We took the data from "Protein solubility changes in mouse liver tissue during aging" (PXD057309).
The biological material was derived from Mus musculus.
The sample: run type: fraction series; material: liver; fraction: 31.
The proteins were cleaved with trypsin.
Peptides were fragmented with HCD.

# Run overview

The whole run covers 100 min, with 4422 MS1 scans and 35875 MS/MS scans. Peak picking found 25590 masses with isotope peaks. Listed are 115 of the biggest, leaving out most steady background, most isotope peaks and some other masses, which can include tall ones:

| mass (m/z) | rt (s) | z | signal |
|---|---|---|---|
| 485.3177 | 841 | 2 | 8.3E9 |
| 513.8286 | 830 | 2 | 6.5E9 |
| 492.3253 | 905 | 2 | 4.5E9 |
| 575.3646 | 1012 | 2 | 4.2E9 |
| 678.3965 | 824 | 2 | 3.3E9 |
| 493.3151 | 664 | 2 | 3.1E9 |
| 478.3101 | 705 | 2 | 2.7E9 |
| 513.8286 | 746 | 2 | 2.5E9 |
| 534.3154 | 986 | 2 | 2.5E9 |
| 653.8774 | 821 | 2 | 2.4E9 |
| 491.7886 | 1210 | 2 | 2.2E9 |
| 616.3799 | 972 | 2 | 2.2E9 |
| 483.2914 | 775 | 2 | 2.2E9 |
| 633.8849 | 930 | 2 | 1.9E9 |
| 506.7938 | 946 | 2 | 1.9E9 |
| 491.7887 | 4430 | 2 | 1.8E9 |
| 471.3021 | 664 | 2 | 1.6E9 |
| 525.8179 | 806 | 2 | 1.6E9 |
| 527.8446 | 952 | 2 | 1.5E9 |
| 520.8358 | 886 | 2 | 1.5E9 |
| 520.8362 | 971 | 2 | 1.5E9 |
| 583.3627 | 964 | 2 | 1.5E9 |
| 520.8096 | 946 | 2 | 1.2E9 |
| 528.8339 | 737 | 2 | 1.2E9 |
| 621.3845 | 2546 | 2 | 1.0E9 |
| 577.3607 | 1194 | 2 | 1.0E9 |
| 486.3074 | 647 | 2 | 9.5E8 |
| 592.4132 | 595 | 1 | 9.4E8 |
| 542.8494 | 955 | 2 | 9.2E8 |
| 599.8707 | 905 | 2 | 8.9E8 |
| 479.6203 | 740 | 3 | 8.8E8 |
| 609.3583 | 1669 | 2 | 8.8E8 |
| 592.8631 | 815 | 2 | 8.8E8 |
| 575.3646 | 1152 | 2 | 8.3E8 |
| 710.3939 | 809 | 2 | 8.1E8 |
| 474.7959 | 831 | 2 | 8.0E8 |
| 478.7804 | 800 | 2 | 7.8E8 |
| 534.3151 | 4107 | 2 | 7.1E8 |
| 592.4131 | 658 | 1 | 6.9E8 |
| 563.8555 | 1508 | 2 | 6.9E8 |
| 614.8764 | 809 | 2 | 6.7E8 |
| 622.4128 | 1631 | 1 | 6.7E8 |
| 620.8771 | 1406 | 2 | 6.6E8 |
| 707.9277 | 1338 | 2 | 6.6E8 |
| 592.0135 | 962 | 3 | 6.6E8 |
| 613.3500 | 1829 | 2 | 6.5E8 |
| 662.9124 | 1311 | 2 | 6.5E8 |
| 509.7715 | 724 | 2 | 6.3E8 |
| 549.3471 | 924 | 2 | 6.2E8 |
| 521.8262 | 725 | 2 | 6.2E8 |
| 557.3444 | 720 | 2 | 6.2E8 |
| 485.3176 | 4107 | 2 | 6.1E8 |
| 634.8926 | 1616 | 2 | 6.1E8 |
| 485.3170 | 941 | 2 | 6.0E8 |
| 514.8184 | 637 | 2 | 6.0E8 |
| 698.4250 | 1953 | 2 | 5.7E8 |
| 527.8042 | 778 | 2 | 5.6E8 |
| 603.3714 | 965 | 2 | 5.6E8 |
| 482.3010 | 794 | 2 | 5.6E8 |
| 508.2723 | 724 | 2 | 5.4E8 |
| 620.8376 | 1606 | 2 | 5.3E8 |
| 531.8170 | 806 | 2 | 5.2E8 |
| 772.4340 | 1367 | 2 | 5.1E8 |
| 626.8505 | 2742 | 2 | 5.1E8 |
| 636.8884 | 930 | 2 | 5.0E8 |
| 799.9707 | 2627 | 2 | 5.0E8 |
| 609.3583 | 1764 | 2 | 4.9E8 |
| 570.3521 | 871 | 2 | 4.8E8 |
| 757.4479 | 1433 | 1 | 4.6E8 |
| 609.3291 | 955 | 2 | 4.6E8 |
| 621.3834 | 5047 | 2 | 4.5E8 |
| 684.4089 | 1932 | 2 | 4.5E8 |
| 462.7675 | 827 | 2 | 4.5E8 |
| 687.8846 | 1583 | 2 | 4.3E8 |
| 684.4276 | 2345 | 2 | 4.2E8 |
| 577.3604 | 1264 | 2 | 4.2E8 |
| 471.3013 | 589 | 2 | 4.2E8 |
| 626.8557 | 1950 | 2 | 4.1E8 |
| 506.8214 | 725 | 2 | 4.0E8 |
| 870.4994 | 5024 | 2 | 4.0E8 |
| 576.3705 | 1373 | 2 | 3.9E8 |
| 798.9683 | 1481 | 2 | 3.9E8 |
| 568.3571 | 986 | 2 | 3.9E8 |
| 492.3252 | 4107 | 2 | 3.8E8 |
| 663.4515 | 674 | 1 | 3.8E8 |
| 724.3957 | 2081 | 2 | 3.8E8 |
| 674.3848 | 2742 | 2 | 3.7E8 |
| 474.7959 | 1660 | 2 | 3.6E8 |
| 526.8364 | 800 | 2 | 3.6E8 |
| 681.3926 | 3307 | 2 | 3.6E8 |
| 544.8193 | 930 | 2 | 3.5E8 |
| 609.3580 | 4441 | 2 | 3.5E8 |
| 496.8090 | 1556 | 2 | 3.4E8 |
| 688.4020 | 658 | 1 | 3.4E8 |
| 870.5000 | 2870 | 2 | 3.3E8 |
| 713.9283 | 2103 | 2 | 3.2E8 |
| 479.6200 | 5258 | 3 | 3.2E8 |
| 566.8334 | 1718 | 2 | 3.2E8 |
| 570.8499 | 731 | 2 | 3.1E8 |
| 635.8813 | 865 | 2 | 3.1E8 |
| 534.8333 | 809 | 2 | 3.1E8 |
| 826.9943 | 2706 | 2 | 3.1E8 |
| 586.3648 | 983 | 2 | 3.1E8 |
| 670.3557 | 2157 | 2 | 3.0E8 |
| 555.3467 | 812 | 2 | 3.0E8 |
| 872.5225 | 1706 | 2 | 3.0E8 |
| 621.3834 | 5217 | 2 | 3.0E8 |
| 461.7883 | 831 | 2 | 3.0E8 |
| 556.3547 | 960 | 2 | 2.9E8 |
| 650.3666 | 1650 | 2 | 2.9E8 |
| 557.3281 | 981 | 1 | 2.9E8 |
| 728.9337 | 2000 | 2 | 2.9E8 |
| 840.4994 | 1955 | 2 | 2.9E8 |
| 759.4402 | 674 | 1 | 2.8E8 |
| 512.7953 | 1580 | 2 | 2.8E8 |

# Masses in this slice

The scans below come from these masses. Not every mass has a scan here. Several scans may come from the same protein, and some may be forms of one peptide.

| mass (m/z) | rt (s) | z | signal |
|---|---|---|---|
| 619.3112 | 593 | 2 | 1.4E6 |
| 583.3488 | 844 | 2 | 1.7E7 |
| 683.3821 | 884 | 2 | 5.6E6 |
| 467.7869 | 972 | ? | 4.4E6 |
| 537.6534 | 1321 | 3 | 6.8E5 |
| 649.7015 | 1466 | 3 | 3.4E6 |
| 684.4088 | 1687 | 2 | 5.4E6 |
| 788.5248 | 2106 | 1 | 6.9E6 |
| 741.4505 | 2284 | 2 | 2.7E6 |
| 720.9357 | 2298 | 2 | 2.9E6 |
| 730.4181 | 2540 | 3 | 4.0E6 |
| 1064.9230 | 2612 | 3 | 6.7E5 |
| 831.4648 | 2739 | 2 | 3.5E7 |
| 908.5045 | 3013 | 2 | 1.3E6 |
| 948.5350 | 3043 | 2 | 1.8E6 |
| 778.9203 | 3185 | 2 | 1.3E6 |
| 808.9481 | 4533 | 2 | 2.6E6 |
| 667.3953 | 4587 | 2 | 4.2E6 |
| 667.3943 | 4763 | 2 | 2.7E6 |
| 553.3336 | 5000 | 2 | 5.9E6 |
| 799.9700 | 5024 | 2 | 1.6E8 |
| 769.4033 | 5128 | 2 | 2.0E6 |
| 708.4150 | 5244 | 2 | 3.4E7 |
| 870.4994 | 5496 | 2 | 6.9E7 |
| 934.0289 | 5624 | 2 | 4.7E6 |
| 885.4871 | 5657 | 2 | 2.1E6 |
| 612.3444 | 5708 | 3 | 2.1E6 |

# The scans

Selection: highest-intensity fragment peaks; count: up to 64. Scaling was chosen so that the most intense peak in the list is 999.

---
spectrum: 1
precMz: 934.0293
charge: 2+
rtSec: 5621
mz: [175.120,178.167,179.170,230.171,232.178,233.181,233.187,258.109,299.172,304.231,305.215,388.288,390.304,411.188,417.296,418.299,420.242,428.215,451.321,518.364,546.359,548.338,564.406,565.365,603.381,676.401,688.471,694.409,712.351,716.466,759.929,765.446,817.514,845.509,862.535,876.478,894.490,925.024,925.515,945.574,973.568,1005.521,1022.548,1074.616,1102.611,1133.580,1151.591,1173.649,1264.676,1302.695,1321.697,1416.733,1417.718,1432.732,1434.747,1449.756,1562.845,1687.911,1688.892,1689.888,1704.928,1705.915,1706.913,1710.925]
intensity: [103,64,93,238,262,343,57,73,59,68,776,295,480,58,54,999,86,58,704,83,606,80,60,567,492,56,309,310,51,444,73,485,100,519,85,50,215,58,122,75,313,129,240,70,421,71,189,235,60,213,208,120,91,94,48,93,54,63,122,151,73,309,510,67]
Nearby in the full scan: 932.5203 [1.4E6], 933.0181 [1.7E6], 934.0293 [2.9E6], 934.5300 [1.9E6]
First choice: [+304.2071]-LQGLEQEAENK[+304.2071]
Conf.: firm, 99%
Fragment annotation: int. EQ 258.11 | int. QGL 299.17 | intact tag 305.22 | a1 390.30 | b1 418.30 | int. QGLE 428.22 | y1 451.32 | a2 518.36 | b2 546.36 | y2-NH3 548.34 | y2 565.37 | b3 603.38 | y3-H2O 676.40 | a4 688.47 | y3 694.41 | b4 716.47 | y4 765.45 | a5 817.51 | b5 845.51 | y5-H2O 876.48 | y5 894.49 | prec-H2O++ 925.02 | prec-NH3++ 925.52 | a6 945.57 | b6 973.57 | y6-NH3 1005.52 | y6 1022.55 | a7 1074.62 | b7 1102.61 | y7-H2O 1133.58 | y7 1151.59 | b8 1173.65 | y8 1264.68 | b9 1302.70 | y9 1321.70 | b10 1416.73 | y10-NH3 1432.73 | y10 1449.76

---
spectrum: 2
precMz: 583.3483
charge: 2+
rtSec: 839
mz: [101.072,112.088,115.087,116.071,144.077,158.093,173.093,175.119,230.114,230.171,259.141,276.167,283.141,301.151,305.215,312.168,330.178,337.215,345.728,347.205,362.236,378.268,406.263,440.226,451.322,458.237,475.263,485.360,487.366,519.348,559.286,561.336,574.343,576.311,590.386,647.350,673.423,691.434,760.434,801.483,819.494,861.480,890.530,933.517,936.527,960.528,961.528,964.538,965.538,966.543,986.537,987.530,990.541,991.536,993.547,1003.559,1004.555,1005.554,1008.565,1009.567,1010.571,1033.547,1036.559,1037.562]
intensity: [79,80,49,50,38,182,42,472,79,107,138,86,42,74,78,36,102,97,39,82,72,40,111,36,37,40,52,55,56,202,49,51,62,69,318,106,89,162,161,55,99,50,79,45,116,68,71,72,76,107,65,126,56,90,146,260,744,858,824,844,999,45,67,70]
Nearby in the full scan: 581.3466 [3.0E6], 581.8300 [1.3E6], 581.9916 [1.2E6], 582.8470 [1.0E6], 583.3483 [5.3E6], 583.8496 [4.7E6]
First choice: [+304.2071]-TLATQATR
Conf.: firm, 99%
Fragment annotation: imm(Q) 101.07 | imm(R-NH3) 112.09 | y1-NH3 158.09 | y1 175.12 | y2-NH3 259.14 | y2 276.17 | int. ATQ-H2O 283.14 | int. ATQ 301.15 | intact tag 305.22 | y3-NH3 330.18 | y3 347.21 | a1 378.27 | b1 406.26 | y4-NH3 458.24 | y4 475.26 | b2 519.35 | y5-NH3 559.29 | prec-H2O++ 574.34 | y5 576.31 | b3 590.39 | y6 647.35 | b4-H2O 673.42 | b4 691.43 | y7 760.43 | b5-H2O 801.48 | b5 819.49 | b6 890.53

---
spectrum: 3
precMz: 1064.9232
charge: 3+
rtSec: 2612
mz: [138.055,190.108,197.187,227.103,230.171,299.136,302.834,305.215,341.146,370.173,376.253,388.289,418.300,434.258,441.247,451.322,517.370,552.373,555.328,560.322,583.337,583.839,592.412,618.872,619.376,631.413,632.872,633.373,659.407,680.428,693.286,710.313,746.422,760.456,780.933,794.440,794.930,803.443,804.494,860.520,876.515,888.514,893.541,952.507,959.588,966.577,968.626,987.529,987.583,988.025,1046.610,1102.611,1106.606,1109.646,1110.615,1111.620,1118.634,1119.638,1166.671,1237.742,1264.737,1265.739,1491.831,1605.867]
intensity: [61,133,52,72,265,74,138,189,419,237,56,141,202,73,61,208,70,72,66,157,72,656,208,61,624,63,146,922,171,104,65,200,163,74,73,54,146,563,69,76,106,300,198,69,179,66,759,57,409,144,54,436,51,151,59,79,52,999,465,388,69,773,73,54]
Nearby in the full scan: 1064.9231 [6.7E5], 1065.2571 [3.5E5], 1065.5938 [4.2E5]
First choice: [+304.2071]-EK[+304.2071]NEGVPENPSNAVPEK[+304.2071]TQVN
Conf.: firm, 99%
Fragment annotation: int. PE 227.10 | int. NPS 299.14 | intact tag 305.22 | int. PEN 341.15 | int. PSNA 370.17 | b1 434.26 | b4++ 555.33 | y7++ 560.32 | b5++ 583.84 | b6++ 633.37 | int. PEK[+304.2071] 659.41 | b8++ 746.42 | int. PEK[+304.2071]T 760.46 | y12++ 794.44 | b9-NH3++ 794.93 | b9++ 803.44 | y5-NH3 876.52 | int. PEK[+304.2071]TQ 888.51 | y5 893.54 | b12++ 952.51 | int. PEK[+304.2071]TQV 987.58 | b13++ 988.03 | y7-NH3 1102.61 | b4 1109.65 | y7 1119.64 | b5 1166.67 | a6 1237.74 | b6 1265.74 | b8 1491.83 | b9 1605.87

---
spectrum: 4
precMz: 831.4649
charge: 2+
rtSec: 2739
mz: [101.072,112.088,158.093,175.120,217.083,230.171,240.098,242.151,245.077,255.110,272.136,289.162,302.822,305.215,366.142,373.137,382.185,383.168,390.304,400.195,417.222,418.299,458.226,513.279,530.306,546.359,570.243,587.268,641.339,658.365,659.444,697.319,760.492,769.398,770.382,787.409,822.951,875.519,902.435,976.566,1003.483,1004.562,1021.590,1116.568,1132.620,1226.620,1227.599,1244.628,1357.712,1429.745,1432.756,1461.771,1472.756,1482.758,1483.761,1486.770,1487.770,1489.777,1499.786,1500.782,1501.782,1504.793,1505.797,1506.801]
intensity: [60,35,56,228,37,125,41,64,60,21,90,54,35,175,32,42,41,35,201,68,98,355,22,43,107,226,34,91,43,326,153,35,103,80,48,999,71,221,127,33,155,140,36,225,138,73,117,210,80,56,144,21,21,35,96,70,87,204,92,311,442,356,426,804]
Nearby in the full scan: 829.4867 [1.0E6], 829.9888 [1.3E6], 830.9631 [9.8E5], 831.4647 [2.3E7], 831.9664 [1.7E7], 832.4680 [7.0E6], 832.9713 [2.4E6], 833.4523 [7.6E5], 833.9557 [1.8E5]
First choice: [+304.2071]-LQLTDEQLQNR
Conf.: firm, 99%
Fragment annotation: imm(Q) 101.07 | imm(R-NH3) 112.09 | y1-NH3 158.09 | y1 175.12 | int. TD 217.08 | int. QL 242.15 | int. DE 245.08 | y2-NH3 272.14 | y2 289.16 | intact tag 305.22 | int. DEQ 373.14 | a1 390.30 | y3-NH3 400.20 | y3 417.22 | b1 418.30 | int. QLTD 458.23 | y4-NH3 513.28 | y4 530.31 | b2 546.36 | y5-NH3 641.34 | y5 658.37 | b3 659.44 | b4 760.49 | y6-H2O 769.40 | y6-NH3 770.38 | y6 787.41 | prec-NH3++ 822.95 | b5 875.52 | y7 902.44 | a6 976.57 | y8 1003.48 | b6 1004.56 | y9 1116.57 | b7 1132.62 | y10-H2O 1226.62 | y10-NH3 1227.60 | y10 1244.63

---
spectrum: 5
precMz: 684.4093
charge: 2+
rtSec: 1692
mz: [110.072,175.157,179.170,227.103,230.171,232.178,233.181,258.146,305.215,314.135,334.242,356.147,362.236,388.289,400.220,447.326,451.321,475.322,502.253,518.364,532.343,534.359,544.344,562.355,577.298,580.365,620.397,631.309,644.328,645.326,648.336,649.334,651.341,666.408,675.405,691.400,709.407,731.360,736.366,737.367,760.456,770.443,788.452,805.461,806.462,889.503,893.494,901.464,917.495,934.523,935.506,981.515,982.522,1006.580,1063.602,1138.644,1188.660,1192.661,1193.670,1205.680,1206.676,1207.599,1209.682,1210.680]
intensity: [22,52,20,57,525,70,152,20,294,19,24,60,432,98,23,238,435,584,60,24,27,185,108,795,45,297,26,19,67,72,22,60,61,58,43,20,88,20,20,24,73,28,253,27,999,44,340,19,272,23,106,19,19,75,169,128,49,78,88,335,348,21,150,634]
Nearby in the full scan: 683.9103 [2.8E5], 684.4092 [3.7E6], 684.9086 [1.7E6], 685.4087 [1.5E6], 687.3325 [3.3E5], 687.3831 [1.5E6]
First choice: [+304.2071]-GLSPEEK[+304.2071]
Conf.: tentative, 55%
Competing matches: [+304.2071]-GSLPEEK[+304.2071] [speculative, 20%]; anything else [speculative, 25%]
The peaks leave doubt about the order of one residue pair.
Fragment annotation, taking the likeliest candidate: int. PE 227.10 | intact tag 305.22 | int. SPE 314.14 | a1 334.24 | int. PEE 356.15 | b1 362.24 | a2 447.33 | y1 451.32 | b2 475.32 | a3 534.36 | b3-H2O 544.34 | b3 562.36 | y2 580.37 | prec-H2O++ 675.41 | y3-H2O 691.40 | y3 709.41 | a5 760.46 | b5-H2O 770.44 | b5 788.45 | y4 806.46 | a6 889.50 | y5 893.49 | b6 917.50 | y6 1006.58

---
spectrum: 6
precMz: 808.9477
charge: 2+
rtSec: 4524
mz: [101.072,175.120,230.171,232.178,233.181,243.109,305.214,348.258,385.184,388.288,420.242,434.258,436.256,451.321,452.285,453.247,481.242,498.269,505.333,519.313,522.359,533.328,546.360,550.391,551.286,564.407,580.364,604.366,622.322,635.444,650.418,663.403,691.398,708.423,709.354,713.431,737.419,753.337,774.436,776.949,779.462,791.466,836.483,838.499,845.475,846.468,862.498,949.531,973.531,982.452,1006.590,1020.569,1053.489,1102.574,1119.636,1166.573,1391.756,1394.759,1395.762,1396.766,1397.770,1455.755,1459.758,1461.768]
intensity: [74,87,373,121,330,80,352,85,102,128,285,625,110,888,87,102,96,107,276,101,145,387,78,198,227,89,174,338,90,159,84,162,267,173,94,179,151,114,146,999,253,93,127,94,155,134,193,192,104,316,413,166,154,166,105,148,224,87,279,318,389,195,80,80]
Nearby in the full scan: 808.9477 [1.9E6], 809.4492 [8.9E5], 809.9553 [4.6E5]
First choice: [+304.2071]-EVASM[+15.9949]AQEK[+304.2071]
Conf.: firm, 99%
Fragment annotation: imm(Q) 101.07 | intact tag 305.21 | b1 434.26 | y1 451.32 | a2 505.33 | b2 533.33 | y2 580.36 | b3 604.37 | a4 663.40 | b4 691.40 | y3 708.42 | b5-CH4SO 774.44 | prec-CH4SO++ 776.95 | y4 779.46 | b6-CH4SO 845.48 | y5-CH4SO 862.50 | y6-CH4SO 949.53 | b7-CH4SO 973.53 | y7-CH4SO 1020.57 | b8-CH4SO 1102.57 | y8-CH4SO 1119.64 | b8 1166.57
Probable co-eluting peptide: [+304.2071]-MDASTGDAIK[+304.2071] [z=2] - b2 551.29 | y2 564.41 | b3 622.32 | y3 635.44 | b4 709.35 | b7 982.45 | b8 1053.49

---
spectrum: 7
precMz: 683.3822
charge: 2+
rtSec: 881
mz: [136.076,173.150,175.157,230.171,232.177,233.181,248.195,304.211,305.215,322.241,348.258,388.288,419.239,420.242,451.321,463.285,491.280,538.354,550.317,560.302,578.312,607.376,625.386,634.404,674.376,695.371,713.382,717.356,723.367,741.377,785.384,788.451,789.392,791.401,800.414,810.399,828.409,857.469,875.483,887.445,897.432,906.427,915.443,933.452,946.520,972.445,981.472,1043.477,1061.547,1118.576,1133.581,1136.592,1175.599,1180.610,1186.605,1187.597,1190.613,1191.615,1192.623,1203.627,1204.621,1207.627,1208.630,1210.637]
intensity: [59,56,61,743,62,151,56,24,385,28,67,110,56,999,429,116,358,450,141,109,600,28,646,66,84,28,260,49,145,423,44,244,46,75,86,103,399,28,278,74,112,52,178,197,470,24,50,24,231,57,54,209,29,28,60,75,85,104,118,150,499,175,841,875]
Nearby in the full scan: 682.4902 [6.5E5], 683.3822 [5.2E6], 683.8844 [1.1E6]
First choice: [+304.2071]-DASYSSK[+304.2071]
Conf.: firm, 99%
Fragment annotation: imm(Y) 136.08 | intact tag 305.22 | b1 420.24 | y1 451.32 | a2 463.29 | b2 491.28 | y2 538.35 | a3 550.32 | b3-H2O 560.30 | b3 578.31 | y3-H2O 607.38 | y3 625.39 | prec-H2O++ 674.38 | a4 713.38 | b4-H2O 723.37 | b4 741.38 | y4 788.45 | a5 800.41 | b5-H2O 810.40 | b5 828.41 | y5-H2O 857.47 | y5 875.48 | a6 887.45 | b6-H2O 897.43 | b6 915.44 | y6 946.52

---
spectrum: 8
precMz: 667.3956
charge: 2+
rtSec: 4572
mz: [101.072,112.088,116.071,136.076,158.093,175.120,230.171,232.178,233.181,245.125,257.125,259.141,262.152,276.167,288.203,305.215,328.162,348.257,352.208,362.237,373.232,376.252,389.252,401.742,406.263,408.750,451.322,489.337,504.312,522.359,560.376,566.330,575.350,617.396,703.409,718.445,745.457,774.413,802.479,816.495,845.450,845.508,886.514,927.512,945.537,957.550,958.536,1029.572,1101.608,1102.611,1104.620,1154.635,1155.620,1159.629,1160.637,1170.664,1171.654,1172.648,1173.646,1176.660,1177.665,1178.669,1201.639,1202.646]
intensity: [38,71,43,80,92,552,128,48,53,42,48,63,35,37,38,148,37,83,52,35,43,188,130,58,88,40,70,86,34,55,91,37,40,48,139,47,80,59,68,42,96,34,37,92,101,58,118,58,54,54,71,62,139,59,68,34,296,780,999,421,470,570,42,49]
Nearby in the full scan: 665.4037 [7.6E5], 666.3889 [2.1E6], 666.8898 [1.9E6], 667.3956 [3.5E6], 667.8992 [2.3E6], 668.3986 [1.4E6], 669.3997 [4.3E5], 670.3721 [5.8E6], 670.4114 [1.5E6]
First choice: [+304.2071]-ALAGQAELTR
Conf.: firm, 99%
Fragment annotation: imm(Q) 101.07 | imm(R-NH3) 112.09 | y1-NH3 158.09 | y1 175.12 | int. AGQ 257.13 | y2-NH3 259.14 | y2 276.17 | intact tag 305.22 | int. AGQA 328.16 | a1 348.26 | b1 376.25 | y3 389.25 | b2 489.34 | b3 560.38 | b4 617.40 | b5 745.46 | y7 774.41 | b6 816.50 | y8 845.45 | b7 945.54 | y9 958.54
Probable co-eluting peptide: [+304.2071]-AAGAQVVAVSR [z=2] - y2 262.15 | b3 504.31 | b4 575.35 | b5 703.41 | b6 802.48 | y9 886.51 | y10 957.55

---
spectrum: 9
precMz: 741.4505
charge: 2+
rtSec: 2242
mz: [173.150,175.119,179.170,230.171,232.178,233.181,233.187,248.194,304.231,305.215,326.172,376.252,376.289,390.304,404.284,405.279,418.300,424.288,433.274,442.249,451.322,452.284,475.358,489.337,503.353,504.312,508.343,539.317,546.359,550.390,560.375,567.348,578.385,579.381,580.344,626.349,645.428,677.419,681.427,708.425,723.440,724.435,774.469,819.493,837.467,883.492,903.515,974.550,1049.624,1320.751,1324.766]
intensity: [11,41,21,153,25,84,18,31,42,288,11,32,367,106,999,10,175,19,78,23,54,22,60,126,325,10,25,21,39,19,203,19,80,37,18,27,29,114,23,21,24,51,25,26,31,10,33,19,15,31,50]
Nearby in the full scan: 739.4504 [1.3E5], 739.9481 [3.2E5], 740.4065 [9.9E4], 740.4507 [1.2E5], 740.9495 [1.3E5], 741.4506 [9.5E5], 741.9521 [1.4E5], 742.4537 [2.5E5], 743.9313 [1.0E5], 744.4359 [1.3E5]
First choice: [+304.2071]-QLVEEAGK[+304.2071]
Conf.: good, 85%
Competing matches: anything else [speculative, 15%]
Fragment annotation: intact tag 305.22 | a1 405.28 | b1 433.27 | y1 451.32 | y2 508.34 | b2 546.36 | y3 579.38 | b3 645.43 | y4 708.43 | b4 774.47 | y5 837.47 | b5 903.52 | b6 974.55 | y7 1049.62

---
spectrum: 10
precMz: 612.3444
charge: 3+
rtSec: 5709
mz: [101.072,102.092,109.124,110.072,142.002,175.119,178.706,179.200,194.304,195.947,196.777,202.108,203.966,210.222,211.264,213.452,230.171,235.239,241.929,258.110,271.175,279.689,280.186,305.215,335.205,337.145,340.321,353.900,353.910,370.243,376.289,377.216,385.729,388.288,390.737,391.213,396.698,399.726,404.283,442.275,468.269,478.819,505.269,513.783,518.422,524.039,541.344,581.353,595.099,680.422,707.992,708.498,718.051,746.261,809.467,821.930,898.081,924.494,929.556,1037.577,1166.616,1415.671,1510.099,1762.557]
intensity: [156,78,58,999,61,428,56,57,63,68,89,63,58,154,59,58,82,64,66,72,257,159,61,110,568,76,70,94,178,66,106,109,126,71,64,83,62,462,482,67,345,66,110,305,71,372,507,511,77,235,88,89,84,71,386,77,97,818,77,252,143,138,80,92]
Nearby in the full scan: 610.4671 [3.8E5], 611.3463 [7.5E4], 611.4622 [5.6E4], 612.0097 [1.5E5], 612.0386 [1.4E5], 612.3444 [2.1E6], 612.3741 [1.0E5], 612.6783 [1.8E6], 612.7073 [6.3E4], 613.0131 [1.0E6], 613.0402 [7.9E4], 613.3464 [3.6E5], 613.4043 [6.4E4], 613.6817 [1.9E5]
First choice: [+304.2071]-VHQEIDEVIGHVR
Conf.: firm, 99%
Fragment annotation: imm(Q) 101.07 | imm(H) 110.07 | y1 175.12 | int. QE 258.11 | b2++ 271.18 | intact tag 305.22 | b3++ 335.21 | a1 376.29 | b4-NH3++ 391.21 | b4++ 399.73 | b1 404.28 | y4 468.27 | b6-NH3++ 505.27 | b6++ 513.78 | b2 541.34 | y5 581.35 | y6 680.42 | y7 809.47 | y8 924.49 | y9 1037.58 | y10 1166.62

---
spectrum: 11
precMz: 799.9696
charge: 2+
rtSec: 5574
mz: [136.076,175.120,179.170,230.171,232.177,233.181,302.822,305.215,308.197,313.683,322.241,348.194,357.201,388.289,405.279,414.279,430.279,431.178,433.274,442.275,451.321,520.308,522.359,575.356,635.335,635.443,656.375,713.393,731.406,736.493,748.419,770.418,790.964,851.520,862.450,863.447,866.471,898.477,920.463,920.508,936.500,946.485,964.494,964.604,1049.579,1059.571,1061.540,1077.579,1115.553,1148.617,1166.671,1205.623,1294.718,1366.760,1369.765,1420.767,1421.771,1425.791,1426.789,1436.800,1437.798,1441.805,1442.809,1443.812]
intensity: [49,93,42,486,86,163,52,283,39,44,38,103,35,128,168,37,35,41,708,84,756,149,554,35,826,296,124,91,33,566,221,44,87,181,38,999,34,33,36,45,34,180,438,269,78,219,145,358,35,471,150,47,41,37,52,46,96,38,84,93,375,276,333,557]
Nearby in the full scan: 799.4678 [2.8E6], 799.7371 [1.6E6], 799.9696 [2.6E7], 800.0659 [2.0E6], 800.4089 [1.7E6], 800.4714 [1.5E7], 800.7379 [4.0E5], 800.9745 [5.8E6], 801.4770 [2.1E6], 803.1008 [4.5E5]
First choice: [+304.2071]-QSDLDTLAK[+304.2071]
Conf.: firm, 99%
Fragment annotation: intact tag 305.22 | a1 405.28 | int. SDLD 431.18 | b1 433.27 | y1 451.32 | b2 520.31 | y2 522.36 | b3 635.34 | y3 635.44 | y4 736.49 | b4 748.42 | prec-H2O++ 790.96 | y5 851.52 | b5 863.45 | a6 936.50 | b6-H2O 946.49 | b6 964.49 | y6 964.60 | a7 1049.58 | b7-H2O 1059.57 | b7 1077.58 | b8 1148.62 | y8 1166.67

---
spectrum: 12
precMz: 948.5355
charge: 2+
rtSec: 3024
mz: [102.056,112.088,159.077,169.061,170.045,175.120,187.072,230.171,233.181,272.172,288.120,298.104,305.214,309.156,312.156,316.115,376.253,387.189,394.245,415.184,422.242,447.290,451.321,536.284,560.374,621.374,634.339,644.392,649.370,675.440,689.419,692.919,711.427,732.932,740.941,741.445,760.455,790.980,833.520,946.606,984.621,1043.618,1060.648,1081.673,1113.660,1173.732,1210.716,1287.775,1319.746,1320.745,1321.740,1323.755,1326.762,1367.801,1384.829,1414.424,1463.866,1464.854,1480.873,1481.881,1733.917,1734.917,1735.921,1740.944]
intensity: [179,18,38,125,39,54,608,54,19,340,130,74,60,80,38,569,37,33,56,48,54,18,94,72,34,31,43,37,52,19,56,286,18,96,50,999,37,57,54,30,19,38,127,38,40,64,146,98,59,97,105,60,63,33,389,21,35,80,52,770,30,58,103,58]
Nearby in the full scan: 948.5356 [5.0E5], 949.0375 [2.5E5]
First choice: [+42.0106]-SGEVPPNINIK[+304.2071]EPR
Conf.: firm, 99%
Fragment annotation: a1 102.06 | imm(R-NH3) 112.09 | a2 159.08 | b2-H2O 169.06 | y1 175.12 | b2 187.07 | y2 272.17 | a3 288.12 | b3-H2O 298.10 | intact tag 305.21 | int. PPN 309.16 | b3 316.12 | a4 387.19 | b4 415.18 | int. PPNI 422.24 | int. PPNIN 536.28 | y8++ 644.39 | int. PPNINI 649.37 | int. IK[+304.2071]E 675.44 | y9++ 692.92 | y10-NH3++ 732.93 | y10++ 741.45 | y11++ 790.98 | y4 833.52 | y5 946.61 | int. PNINIK[+304.2071] 984.62 | y6-NH3 1043.62 | y6 1060.65 | y7 1173.73 | y8 1287.78 | y9-NH3 1367.80 | y9 1384.83 | y10-H2O 1463.87 | y10-NH3 1464.85 | y10 1481.88

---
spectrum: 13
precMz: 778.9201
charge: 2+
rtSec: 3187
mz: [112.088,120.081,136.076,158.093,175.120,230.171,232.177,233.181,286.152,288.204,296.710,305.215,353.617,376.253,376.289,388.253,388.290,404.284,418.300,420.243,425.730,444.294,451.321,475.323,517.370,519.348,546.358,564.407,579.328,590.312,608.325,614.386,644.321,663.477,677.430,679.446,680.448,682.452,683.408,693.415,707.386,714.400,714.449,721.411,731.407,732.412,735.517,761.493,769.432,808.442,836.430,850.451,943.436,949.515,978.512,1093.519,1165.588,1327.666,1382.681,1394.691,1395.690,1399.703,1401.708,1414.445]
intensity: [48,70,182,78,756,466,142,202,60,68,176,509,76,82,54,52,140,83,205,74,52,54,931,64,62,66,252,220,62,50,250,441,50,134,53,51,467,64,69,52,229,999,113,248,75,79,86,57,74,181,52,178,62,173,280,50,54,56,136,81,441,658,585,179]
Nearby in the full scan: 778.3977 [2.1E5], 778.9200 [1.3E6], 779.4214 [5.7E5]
First choice: [+304.2071]-SSELEQYLQR
Conf.: firm, 99%
Fragment annotation: imm(R-NH3) 112.09 | imm(Y) 136.08 | y1-NH3 158.09 | y1 175.12 | y2-NH3 286.15 | intact tag 305.22 | y4 579.33 | b3-H2O 590.31 | b3 608.33 | a4 693.42 | y5 707.39 | b4 721.41 | y6 836.43 | b5 850.45 | y7 949.52 | b6 978.51 | y9 1165.59

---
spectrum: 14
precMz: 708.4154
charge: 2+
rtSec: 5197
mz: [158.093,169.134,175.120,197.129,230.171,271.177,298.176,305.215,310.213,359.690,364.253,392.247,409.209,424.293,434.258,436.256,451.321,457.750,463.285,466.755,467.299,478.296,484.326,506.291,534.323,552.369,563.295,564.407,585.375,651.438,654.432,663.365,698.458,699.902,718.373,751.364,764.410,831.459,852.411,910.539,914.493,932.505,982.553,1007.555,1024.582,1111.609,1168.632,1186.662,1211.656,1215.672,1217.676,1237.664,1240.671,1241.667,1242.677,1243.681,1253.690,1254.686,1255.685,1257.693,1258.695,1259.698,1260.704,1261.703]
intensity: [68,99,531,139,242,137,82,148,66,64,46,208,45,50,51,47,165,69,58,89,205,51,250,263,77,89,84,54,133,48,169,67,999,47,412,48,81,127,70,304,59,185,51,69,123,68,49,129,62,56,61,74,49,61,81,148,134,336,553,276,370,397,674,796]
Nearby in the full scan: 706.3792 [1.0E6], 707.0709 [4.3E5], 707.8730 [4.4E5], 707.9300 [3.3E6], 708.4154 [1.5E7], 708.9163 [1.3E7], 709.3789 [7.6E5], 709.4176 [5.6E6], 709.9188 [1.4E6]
First choice: [+304.2071]-SNPDITPVLR
Conf.: firm, 99%
Fragment annotation: y1-NH3 158.09 | y1 175.12 | y2-NH3 271.18 | int. TPV 298.18 | intact tag 305.22 | int. PVL 310.21 | a1 364.25 | b1 392.25 | y4-NH3 467.30 | a2 478.30 | y4 484.33 | b2 506.29 | y5 585.38 | y6 698.46 | prec-NH3++ 699.90 | b4 718.37 | b5 831.46 | y8 910.54 | b6-H2O 914.49 | b6 932.51 | y9-NH3 1007.56 | y9 1024.58 | b8-NH3 1111.61

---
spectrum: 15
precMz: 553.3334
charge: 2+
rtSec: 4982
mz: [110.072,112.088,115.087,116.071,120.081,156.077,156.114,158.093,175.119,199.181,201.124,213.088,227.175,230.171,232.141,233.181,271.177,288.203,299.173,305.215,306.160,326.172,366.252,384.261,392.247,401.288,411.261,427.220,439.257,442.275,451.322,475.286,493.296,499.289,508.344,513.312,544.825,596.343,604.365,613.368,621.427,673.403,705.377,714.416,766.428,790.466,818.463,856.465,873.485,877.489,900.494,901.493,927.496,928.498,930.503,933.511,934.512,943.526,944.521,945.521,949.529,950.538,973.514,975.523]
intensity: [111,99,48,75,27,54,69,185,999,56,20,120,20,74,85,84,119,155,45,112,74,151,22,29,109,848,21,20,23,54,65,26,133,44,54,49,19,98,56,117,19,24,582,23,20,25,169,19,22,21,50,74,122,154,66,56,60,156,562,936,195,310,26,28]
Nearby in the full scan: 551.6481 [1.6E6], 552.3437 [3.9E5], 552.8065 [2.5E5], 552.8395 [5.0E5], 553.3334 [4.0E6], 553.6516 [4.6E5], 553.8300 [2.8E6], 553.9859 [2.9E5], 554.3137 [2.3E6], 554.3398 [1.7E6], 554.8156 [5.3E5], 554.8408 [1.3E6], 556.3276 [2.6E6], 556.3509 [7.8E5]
First choice: [+304.2071]-STPDLLR
Conf.: firm, 98%
Fragment annotation: imm(R-NH3) 112.09 | y1-NH3 158.09 | y1 175.12 | int. LL-CO 199.18 | int. PD 213.09 | int. LL 227.18 | y2-NH3 271.18 | y2 288.20 | intact tag 305.22 | int. PDL 326.17 | y3-NH3 384.26 | b1 392.25 | y3 401.29 | int. TPDL 427.22 | int. PDLL 439.26 | b2-H2O 475.29 | b2 493.30 | y4-NH3 499.29 | y5-NH3 596.34 | y5 613.37 | b4 705.38 | y6 714.42 | a5 790.47 | b5 818.46

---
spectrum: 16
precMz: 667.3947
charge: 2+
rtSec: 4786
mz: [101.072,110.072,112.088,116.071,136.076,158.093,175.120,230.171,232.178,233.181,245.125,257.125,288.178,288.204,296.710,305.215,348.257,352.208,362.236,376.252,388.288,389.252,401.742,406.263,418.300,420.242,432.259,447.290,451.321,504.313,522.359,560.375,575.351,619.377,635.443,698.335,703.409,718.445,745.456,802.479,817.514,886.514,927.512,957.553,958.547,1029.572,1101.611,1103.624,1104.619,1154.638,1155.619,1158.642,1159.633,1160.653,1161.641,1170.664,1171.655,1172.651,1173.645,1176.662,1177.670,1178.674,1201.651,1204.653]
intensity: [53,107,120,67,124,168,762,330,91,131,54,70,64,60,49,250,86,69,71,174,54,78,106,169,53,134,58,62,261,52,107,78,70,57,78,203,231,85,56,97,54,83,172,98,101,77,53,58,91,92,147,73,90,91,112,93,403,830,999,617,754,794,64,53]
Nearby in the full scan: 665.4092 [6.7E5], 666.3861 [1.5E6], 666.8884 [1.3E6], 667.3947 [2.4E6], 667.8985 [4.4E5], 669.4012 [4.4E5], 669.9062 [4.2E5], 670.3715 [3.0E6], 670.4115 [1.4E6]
The same precursor as scan 8, but 4 min later. The peaks in common include scan 8's b1, b3, b5, y1 and y3.
First choice: [+304.2071]-ALAGQAELTR
Conf.: firm, 98%
Fragment annotation: imm(Q) 101.07 | imm(R-NH3) 112.09 | y1-NH3 158.09 | y1 175.12 | intact tag 305.22 | a1 348.26 | b1 376.25 | y3 389.25 | b3 560.38 | b5 745.46

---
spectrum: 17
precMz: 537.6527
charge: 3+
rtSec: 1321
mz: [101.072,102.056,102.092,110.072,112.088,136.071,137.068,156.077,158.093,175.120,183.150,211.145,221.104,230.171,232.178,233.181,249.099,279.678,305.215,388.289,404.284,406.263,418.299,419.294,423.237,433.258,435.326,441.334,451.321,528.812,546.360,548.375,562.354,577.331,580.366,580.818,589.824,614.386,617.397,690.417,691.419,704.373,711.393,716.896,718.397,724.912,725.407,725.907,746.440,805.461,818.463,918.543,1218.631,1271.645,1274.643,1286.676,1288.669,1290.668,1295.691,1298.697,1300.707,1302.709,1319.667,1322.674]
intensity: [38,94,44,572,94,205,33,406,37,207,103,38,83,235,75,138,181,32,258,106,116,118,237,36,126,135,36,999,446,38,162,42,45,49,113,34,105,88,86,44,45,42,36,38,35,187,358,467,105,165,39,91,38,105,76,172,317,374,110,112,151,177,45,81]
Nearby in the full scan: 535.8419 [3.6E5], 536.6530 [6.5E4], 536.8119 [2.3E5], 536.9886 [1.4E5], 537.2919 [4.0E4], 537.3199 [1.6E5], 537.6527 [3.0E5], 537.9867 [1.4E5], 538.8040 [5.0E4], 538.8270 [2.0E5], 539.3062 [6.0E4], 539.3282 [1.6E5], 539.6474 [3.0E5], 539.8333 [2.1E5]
First choice: [+304.2071]-LQAEEREK[+304.2071]
Conf.: good, 90%
Fragment annotation: imm(Q) 101.07 | imm(E) 102.06 | imm(R-NH3) 112.09 | intact tag 305.22 | b1 418.30 | y4++ 433.26 | y1 451.32 | b2 546.36 | y2-H2O 562.35 | y2 580.37 | b7++ 580.82 | b3 617.40 | b4 746.44

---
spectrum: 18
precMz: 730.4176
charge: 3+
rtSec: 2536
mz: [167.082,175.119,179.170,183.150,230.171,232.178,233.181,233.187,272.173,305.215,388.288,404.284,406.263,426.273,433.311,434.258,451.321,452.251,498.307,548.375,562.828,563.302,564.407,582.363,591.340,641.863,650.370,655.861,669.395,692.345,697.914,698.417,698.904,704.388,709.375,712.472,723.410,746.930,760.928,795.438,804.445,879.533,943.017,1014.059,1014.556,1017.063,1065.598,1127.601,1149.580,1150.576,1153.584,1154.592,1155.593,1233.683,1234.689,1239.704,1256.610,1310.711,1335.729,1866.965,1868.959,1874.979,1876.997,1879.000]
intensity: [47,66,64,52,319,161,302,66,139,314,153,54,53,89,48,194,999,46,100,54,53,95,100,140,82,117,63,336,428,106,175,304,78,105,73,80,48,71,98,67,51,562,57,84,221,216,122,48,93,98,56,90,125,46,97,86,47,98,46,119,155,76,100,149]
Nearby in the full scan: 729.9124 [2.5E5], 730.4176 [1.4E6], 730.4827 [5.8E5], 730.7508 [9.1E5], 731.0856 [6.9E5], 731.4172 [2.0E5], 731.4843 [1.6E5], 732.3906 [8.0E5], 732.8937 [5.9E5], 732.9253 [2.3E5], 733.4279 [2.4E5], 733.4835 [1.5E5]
First choice: [+304.2071]-EEEK[+304.2071]GEPISMK[+304.2071]
Conf.: firm, 99%
Fragment annotation: intact tag 305.22 | a1 406.26 | y1-H2O 433.31 | b1 434.26 | y1 451.32 | b4++ 562.83 | b2 563.30 | y2 582.36 | b5++ 591.34 | b6++ 655.86 | y3 669.40 | b3 692.35 | b7++ 704.39 | b8++ 760.93 | b9-H2O++ 795.44 | b9++ 804.45 | y5 879.53 | y7 1065.60 | b6 1310.71

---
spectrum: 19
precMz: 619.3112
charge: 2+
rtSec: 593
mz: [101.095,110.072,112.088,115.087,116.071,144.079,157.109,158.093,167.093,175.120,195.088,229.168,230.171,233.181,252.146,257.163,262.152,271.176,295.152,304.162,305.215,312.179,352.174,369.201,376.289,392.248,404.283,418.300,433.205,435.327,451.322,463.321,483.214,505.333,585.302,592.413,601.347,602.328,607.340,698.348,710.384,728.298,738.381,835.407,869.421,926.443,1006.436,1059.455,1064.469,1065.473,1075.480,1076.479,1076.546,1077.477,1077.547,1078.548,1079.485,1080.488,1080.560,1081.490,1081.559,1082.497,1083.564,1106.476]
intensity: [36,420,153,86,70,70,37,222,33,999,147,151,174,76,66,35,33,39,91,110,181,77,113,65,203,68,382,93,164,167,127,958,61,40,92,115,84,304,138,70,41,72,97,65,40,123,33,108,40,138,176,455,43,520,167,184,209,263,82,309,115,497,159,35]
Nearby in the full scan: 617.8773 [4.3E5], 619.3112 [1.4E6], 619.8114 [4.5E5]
First choice: [+304.2071]-STNMMGHR
Conf.: firm, 99%
Fragment annotation: imm(H) 110.07 | imm(R-NH3) 112.09 | y1-H2O 157.11 | y1-NH3 158.09 | y1 175.12 | y2-NH3 295.15 | intact tag 305.22 | y2 312.18 | y3-NH3 352.17 | y3 369.20 | b1 392.25 | y4-NH3 483.21 | b3 607.34 | a4 710.38 | y6-NH3 728.30 | b4 738.38 | b5 869.42 | b6 926.44

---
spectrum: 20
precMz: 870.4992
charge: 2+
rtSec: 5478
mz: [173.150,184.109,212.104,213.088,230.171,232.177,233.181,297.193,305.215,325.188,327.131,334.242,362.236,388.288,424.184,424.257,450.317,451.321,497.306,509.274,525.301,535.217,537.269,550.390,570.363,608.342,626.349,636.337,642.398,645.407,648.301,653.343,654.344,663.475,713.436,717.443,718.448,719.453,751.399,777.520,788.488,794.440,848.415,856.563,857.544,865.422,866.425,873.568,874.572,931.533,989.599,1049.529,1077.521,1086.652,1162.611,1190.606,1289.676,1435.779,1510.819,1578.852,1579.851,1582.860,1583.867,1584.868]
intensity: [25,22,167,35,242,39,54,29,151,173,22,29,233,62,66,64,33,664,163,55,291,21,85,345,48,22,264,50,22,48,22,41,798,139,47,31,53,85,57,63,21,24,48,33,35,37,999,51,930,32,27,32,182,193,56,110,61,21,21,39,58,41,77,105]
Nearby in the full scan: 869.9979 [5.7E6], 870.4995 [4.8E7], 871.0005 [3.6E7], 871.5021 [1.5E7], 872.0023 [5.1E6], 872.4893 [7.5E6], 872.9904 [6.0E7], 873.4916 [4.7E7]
First choice: [+304.2071]-GYEPDPNIVK[+304.2071]
Conf.: firm, 99%
Fragment annotation: int. PN-CO 184.11 | int. PN 212.10 | int. PD 213.09 | intact tag 305.22 | int. PNI 325.19 | int. DPN 327.13 | a1 334.24 | b1 362.24 | int. PDPN 424.18 | int. PNIV 424.26 | y1 451.32 | a2 497.31 | b2 525.30 | int. PDPNI 537.27 | y2 550.39 | a3 626.35 | b3-H2O 636.34 | b3 654.34 | y3 663.48 | b4 751.40 | y4 777.52 | b5-H2O 848.42 | y5-NH3 857.54 | b5 866.43 | y5 874.57 | y6 989.60 | a7 1049.53 | b7 1077.52 | y7 1086.65 | a8 1162.61 | b8 1190.61 | b9 1289.68

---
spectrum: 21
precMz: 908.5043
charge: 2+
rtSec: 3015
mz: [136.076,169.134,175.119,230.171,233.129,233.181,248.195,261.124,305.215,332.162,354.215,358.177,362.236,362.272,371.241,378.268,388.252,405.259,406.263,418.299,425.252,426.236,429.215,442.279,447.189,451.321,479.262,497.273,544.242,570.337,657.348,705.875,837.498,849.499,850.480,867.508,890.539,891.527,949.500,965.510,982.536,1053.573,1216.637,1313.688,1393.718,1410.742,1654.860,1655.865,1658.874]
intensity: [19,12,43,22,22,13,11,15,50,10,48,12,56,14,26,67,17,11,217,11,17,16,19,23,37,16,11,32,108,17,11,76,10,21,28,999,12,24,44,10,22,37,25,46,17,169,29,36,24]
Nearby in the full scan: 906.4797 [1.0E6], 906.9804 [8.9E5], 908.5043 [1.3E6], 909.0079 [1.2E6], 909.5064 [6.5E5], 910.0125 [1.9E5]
First choice: [+304.2071]-TPPYADPSLQAPVR
Conf.: firm, 99%
Fragment annotation: imm(Y) 136.08 | y1 175.12 | int. PY-CO 233.13 | int. PY 261.12 | intact tag 305.22 | int. PYA 332.16 | y3-NH3 354.22 | int. PPY 358.18 | y3 371.24 | a1 378.27 | b1 406.26 | y4-NH3 425.25 | int. PSLQ 426.24 | int. PPYA 429.22 | y4 442.28 | int. PYAD 447.19 | int. PSLQA 497.27 | int. PPYAD 544.24 | y5 570.34 | y12++ 657.35 | y13++ 705.88 | y8-H2O 849.50 | y8-NH3 850.48 | y8 867.51 | b6 949.50 | y9-NH3 965.51 | y9 982.54 | y10 1053.57 | y11 1216.64 | y12 1313.69 | y13-NH3 1393.72 | y13 1410.74

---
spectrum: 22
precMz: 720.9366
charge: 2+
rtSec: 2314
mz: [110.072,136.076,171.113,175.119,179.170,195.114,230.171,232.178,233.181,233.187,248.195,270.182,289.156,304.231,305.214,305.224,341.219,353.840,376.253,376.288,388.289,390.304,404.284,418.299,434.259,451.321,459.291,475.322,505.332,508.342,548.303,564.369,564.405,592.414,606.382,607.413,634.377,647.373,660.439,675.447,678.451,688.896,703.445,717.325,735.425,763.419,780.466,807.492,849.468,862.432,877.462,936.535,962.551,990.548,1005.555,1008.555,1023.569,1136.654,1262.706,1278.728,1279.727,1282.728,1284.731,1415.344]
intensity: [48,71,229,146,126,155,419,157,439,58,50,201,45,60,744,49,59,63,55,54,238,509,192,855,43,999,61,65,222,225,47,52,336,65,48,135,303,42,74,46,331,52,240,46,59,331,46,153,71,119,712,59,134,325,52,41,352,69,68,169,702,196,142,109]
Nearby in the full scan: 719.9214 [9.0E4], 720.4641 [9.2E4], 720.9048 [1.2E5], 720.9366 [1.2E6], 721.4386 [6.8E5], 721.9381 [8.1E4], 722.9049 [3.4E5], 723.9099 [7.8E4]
First choice: [+304.2071]-ISEENIK[+304.2071]
Conf.: good, 95%
Fragment annotation: intact tag 305.21 | a1 390.30 | b1 418.30 | y1 451.32 | b2 505.33 | y2 564.41 | a3 606.38 | b3 634.38 | y3-H2O 660.44 | y3 678.45 | a4 735.43 | b4 763.42 | y4 807.49 | a5 849.47 | b5 877.46 | y5 936.54 | a6 962.55 | b6 990.55 | y6-H2O 1005.56 | y6 1023.57

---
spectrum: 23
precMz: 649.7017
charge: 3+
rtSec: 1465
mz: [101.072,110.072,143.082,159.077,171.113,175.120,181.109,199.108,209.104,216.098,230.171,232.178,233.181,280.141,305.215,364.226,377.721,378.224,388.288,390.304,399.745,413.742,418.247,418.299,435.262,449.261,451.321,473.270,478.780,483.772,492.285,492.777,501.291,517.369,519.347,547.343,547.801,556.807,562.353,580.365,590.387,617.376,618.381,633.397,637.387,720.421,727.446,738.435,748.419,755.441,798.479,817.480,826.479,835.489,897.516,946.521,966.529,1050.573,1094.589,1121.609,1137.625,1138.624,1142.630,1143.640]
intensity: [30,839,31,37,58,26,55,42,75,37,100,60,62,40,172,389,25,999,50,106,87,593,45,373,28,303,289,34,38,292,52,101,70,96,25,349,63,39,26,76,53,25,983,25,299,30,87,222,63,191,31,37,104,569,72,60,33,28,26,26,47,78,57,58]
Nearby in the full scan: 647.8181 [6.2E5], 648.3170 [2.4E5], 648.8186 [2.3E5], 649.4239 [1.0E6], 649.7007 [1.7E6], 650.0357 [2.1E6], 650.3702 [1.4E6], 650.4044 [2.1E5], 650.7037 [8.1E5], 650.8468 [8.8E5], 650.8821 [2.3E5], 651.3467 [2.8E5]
First choice: [+304.2071]-IEAHAASQPTGEK[+304.2071]
Conf.: firm, 99%
Fragment annotation: imm(Q) 101.07 | imm(H) 110.07 | int. AA 143.08 | int. AS 159.08 | int. PT-CO 171.11 | int. AH-CO 181.11 | int. PT 199.11 | int. AH 209.10 | int. SQ 216.10 | int. AHA 280.14 | intact tag 305.22 | b4++ 378.22 | a1 390.30 | b5++ 413.74 | y5++ 418.25 | b1 418.30 | b6++ 449.26 | y1 451.32 | y6-H2O++ 473.27 | b7-H2O++ 483.77 | b7++ 492.78 | a2 519.35 | b2 547.34 | b8-H2O++ 547.80 | b8++ 556.81 | y2-H2O 562.35 | y2 580.37 | a3 590.39 | b3 618.38 | y3 637.39 | y4-H2O 720.42 | a4 727.45 | y4 738.44 | b4 755.44 | a5 798.48 | y5-H2O 817.48 | b5 826.48 | y5 835.49 | b6 897.52 | y6-NH3 946.52 | b7-H2O 966.53 | y7 1050.57 | b8-H2O 1094.59 | y8 1121.61

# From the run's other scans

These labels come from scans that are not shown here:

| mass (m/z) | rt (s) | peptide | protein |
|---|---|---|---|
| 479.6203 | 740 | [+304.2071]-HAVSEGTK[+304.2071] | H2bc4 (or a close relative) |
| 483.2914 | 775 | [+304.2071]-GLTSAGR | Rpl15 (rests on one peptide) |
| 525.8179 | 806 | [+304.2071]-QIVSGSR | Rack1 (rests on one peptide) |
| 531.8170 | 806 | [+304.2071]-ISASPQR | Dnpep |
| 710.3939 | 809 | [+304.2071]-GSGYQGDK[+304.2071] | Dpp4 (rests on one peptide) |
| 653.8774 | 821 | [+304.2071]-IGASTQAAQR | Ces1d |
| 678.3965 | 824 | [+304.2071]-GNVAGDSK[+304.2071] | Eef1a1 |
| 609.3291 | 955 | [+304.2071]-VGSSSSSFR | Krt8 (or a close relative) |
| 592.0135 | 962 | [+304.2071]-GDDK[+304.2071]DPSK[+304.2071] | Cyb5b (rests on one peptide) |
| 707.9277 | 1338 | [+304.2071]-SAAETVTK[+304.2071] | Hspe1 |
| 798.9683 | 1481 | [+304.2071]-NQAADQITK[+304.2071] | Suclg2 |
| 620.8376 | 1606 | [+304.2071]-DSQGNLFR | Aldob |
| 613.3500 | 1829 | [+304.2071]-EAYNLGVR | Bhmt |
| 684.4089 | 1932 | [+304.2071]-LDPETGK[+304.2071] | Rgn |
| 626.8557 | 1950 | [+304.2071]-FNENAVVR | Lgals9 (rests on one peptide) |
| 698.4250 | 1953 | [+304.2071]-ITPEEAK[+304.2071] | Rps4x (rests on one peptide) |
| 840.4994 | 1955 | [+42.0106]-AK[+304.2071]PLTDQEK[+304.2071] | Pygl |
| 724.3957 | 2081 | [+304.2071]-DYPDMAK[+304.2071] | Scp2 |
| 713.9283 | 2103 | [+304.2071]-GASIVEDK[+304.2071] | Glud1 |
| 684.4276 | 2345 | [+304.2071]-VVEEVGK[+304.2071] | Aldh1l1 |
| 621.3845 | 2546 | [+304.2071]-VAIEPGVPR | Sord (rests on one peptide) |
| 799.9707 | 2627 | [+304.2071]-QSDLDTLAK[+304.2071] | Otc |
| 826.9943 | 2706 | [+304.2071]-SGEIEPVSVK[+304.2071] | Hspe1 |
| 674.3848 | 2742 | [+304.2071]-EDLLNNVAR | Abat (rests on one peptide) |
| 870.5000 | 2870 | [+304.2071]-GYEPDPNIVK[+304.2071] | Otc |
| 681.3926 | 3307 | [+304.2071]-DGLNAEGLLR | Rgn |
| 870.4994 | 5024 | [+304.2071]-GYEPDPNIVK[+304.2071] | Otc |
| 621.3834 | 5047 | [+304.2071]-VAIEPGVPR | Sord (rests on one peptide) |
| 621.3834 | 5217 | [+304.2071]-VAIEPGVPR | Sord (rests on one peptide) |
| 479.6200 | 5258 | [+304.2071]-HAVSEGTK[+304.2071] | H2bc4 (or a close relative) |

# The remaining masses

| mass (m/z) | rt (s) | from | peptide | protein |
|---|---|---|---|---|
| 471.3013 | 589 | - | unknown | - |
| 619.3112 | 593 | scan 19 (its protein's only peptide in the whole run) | [+304.2071]-STNMMGHR | Sec62 (rests on one peptide) |
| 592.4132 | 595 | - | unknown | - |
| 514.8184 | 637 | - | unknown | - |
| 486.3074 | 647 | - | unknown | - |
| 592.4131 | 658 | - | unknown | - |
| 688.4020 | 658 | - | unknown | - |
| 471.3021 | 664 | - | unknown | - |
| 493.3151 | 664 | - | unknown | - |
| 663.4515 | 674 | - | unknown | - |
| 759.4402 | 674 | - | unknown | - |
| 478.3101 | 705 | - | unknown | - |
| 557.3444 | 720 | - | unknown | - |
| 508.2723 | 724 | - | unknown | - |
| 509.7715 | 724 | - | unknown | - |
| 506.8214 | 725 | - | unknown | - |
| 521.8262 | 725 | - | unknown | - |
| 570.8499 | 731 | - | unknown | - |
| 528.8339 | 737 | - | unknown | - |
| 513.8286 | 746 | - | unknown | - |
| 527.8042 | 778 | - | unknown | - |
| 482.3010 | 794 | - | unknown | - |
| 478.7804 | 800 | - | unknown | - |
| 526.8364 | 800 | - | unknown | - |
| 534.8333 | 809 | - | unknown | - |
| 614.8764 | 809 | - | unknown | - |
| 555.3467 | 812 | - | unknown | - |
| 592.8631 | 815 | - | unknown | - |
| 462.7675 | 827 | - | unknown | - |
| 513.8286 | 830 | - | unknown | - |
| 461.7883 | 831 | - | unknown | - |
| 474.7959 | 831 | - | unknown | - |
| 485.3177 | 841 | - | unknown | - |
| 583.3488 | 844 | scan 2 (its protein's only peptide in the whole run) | [+304.2071]-TLATQATR | Arfgap3 (rests on one peptide) |
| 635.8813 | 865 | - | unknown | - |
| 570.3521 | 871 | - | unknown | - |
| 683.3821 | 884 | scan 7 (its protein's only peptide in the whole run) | [+304.2071]-DASYSSK[+304.2071] | Cd2ap (or a close relative) (rests on one peptide) |
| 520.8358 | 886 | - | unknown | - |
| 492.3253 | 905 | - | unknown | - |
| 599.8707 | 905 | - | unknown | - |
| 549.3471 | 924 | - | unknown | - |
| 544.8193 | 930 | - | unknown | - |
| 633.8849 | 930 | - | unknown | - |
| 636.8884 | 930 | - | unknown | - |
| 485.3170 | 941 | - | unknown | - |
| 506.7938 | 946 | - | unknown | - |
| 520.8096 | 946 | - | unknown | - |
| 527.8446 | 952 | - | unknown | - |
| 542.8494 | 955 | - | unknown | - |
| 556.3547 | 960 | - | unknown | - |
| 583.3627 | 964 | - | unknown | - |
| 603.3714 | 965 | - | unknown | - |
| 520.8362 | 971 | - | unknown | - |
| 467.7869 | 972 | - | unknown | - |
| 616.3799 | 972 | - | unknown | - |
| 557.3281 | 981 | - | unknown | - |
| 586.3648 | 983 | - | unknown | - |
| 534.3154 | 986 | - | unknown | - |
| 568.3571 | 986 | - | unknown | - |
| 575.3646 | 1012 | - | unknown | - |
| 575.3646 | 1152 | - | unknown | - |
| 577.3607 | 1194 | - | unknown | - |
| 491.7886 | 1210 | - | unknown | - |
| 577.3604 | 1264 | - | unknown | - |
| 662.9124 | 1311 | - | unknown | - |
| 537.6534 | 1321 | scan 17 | [+304.2071]-LQAEEREK[+304.2071] | Cgn |
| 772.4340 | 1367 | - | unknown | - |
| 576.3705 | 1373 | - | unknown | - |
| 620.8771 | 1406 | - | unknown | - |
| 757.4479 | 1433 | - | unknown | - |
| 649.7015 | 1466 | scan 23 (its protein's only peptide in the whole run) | [+304.2071]-IEAHAASQPTGEK[+304.2071] | Slc39a4 (rests on one peptide) |
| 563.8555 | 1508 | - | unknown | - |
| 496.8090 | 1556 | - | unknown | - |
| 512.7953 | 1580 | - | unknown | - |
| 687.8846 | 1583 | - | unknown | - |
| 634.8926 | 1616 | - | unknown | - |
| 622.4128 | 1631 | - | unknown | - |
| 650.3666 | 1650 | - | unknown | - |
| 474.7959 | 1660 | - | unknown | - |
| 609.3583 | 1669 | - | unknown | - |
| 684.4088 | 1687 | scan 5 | [+304.2071]-GLSPEEK[+304.2071] (uncertain) | - |
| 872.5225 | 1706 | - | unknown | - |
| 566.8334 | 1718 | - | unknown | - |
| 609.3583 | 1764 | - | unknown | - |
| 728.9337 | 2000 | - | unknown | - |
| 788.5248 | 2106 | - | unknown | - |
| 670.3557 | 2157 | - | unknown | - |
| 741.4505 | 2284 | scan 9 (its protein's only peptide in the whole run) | [+304.2071]-QLVEEAGK[+304.2071] | Irf8 (rests on one peptide) |
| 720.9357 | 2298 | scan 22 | [+304.2071]-ISEENIK[+304.2071] | Ap2m1 |
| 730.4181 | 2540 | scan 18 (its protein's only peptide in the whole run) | [+304.2071]-EEEK[+304.2071]GEPISMK[+304.2071] | Cyp3a25 (rests on one peptide) |
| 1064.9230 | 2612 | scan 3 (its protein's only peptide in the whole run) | [+304.2071]-EK[+304.2071]NEGVPENPSNAVPEK[+304.2071]TQVN | Mrps15 (rests on one peptide) |
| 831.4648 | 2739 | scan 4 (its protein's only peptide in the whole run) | [+304.2071]-LQLTDEQLQNR | Vwa8 (rests on one peptide) |
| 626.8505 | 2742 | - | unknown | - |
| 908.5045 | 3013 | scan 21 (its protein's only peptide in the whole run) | [+304.2071]-TPPYADPSLQAPVR | Rela (rests on one peptide) |
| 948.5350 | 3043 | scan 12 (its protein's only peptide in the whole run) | [+42.0106]-SGEVPPNINIK[+304.2071]EPR | Sfxn1 (rests on one peptide) |
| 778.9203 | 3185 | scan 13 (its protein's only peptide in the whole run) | [+304.2071]-SSELEQYLQR | Swap70 (rests on one peptide) |
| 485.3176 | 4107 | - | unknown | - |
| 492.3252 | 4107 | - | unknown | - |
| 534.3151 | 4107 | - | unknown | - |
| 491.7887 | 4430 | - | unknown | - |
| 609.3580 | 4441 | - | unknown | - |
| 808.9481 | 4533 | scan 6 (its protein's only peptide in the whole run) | [+304.2071]-EVASM[+15.9949]AQEK[+304.2071] | Bckdhb (rests on one peptide) |
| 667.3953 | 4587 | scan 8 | [+304.2071]-ALAGQAELTR | Cgn |
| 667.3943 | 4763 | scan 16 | [+304.2071]-ALAGQAELTR | Cgn |
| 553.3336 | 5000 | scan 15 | [+304.2071]-STPDLLR | Cgn |
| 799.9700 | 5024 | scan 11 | [+304.2071]-QSDLDTLAK[+304.2071] | Otc |
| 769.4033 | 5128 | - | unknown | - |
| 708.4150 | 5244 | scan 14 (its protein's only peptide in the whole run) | [+304.2071]-SNPDITPVLR | Hsd17b2 (rests on one peptide) |
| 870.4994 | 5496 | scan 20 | [+304.2071]-GYEPDPNIVK[+304.2071] | Otc |
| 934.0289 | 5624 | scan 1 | [+304.2071]-LQGLEQEAENK[+304.2071] | Cgn |
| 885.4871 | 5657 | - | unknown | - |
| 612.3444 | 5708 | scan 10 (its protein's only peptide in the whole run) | [+304.2071]-VHQEIDEVIGHVR | Cyp2d26 (rests on one peptide) |

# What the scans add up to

- Scans 1, 8, 15, 16 and 17: 4 peptides of Cingulin (Cgn, P59242). These scans cover residues 282-288, 345-354, 931-941 and 1049-1056 of its 1191 residues.
- Scans 11 and 20: 2 peptides of Ornithine transcarbamylase, mitochondrial (Otc, P11725). These scans cover residues 145-153 and 222-231 of its 354 residues.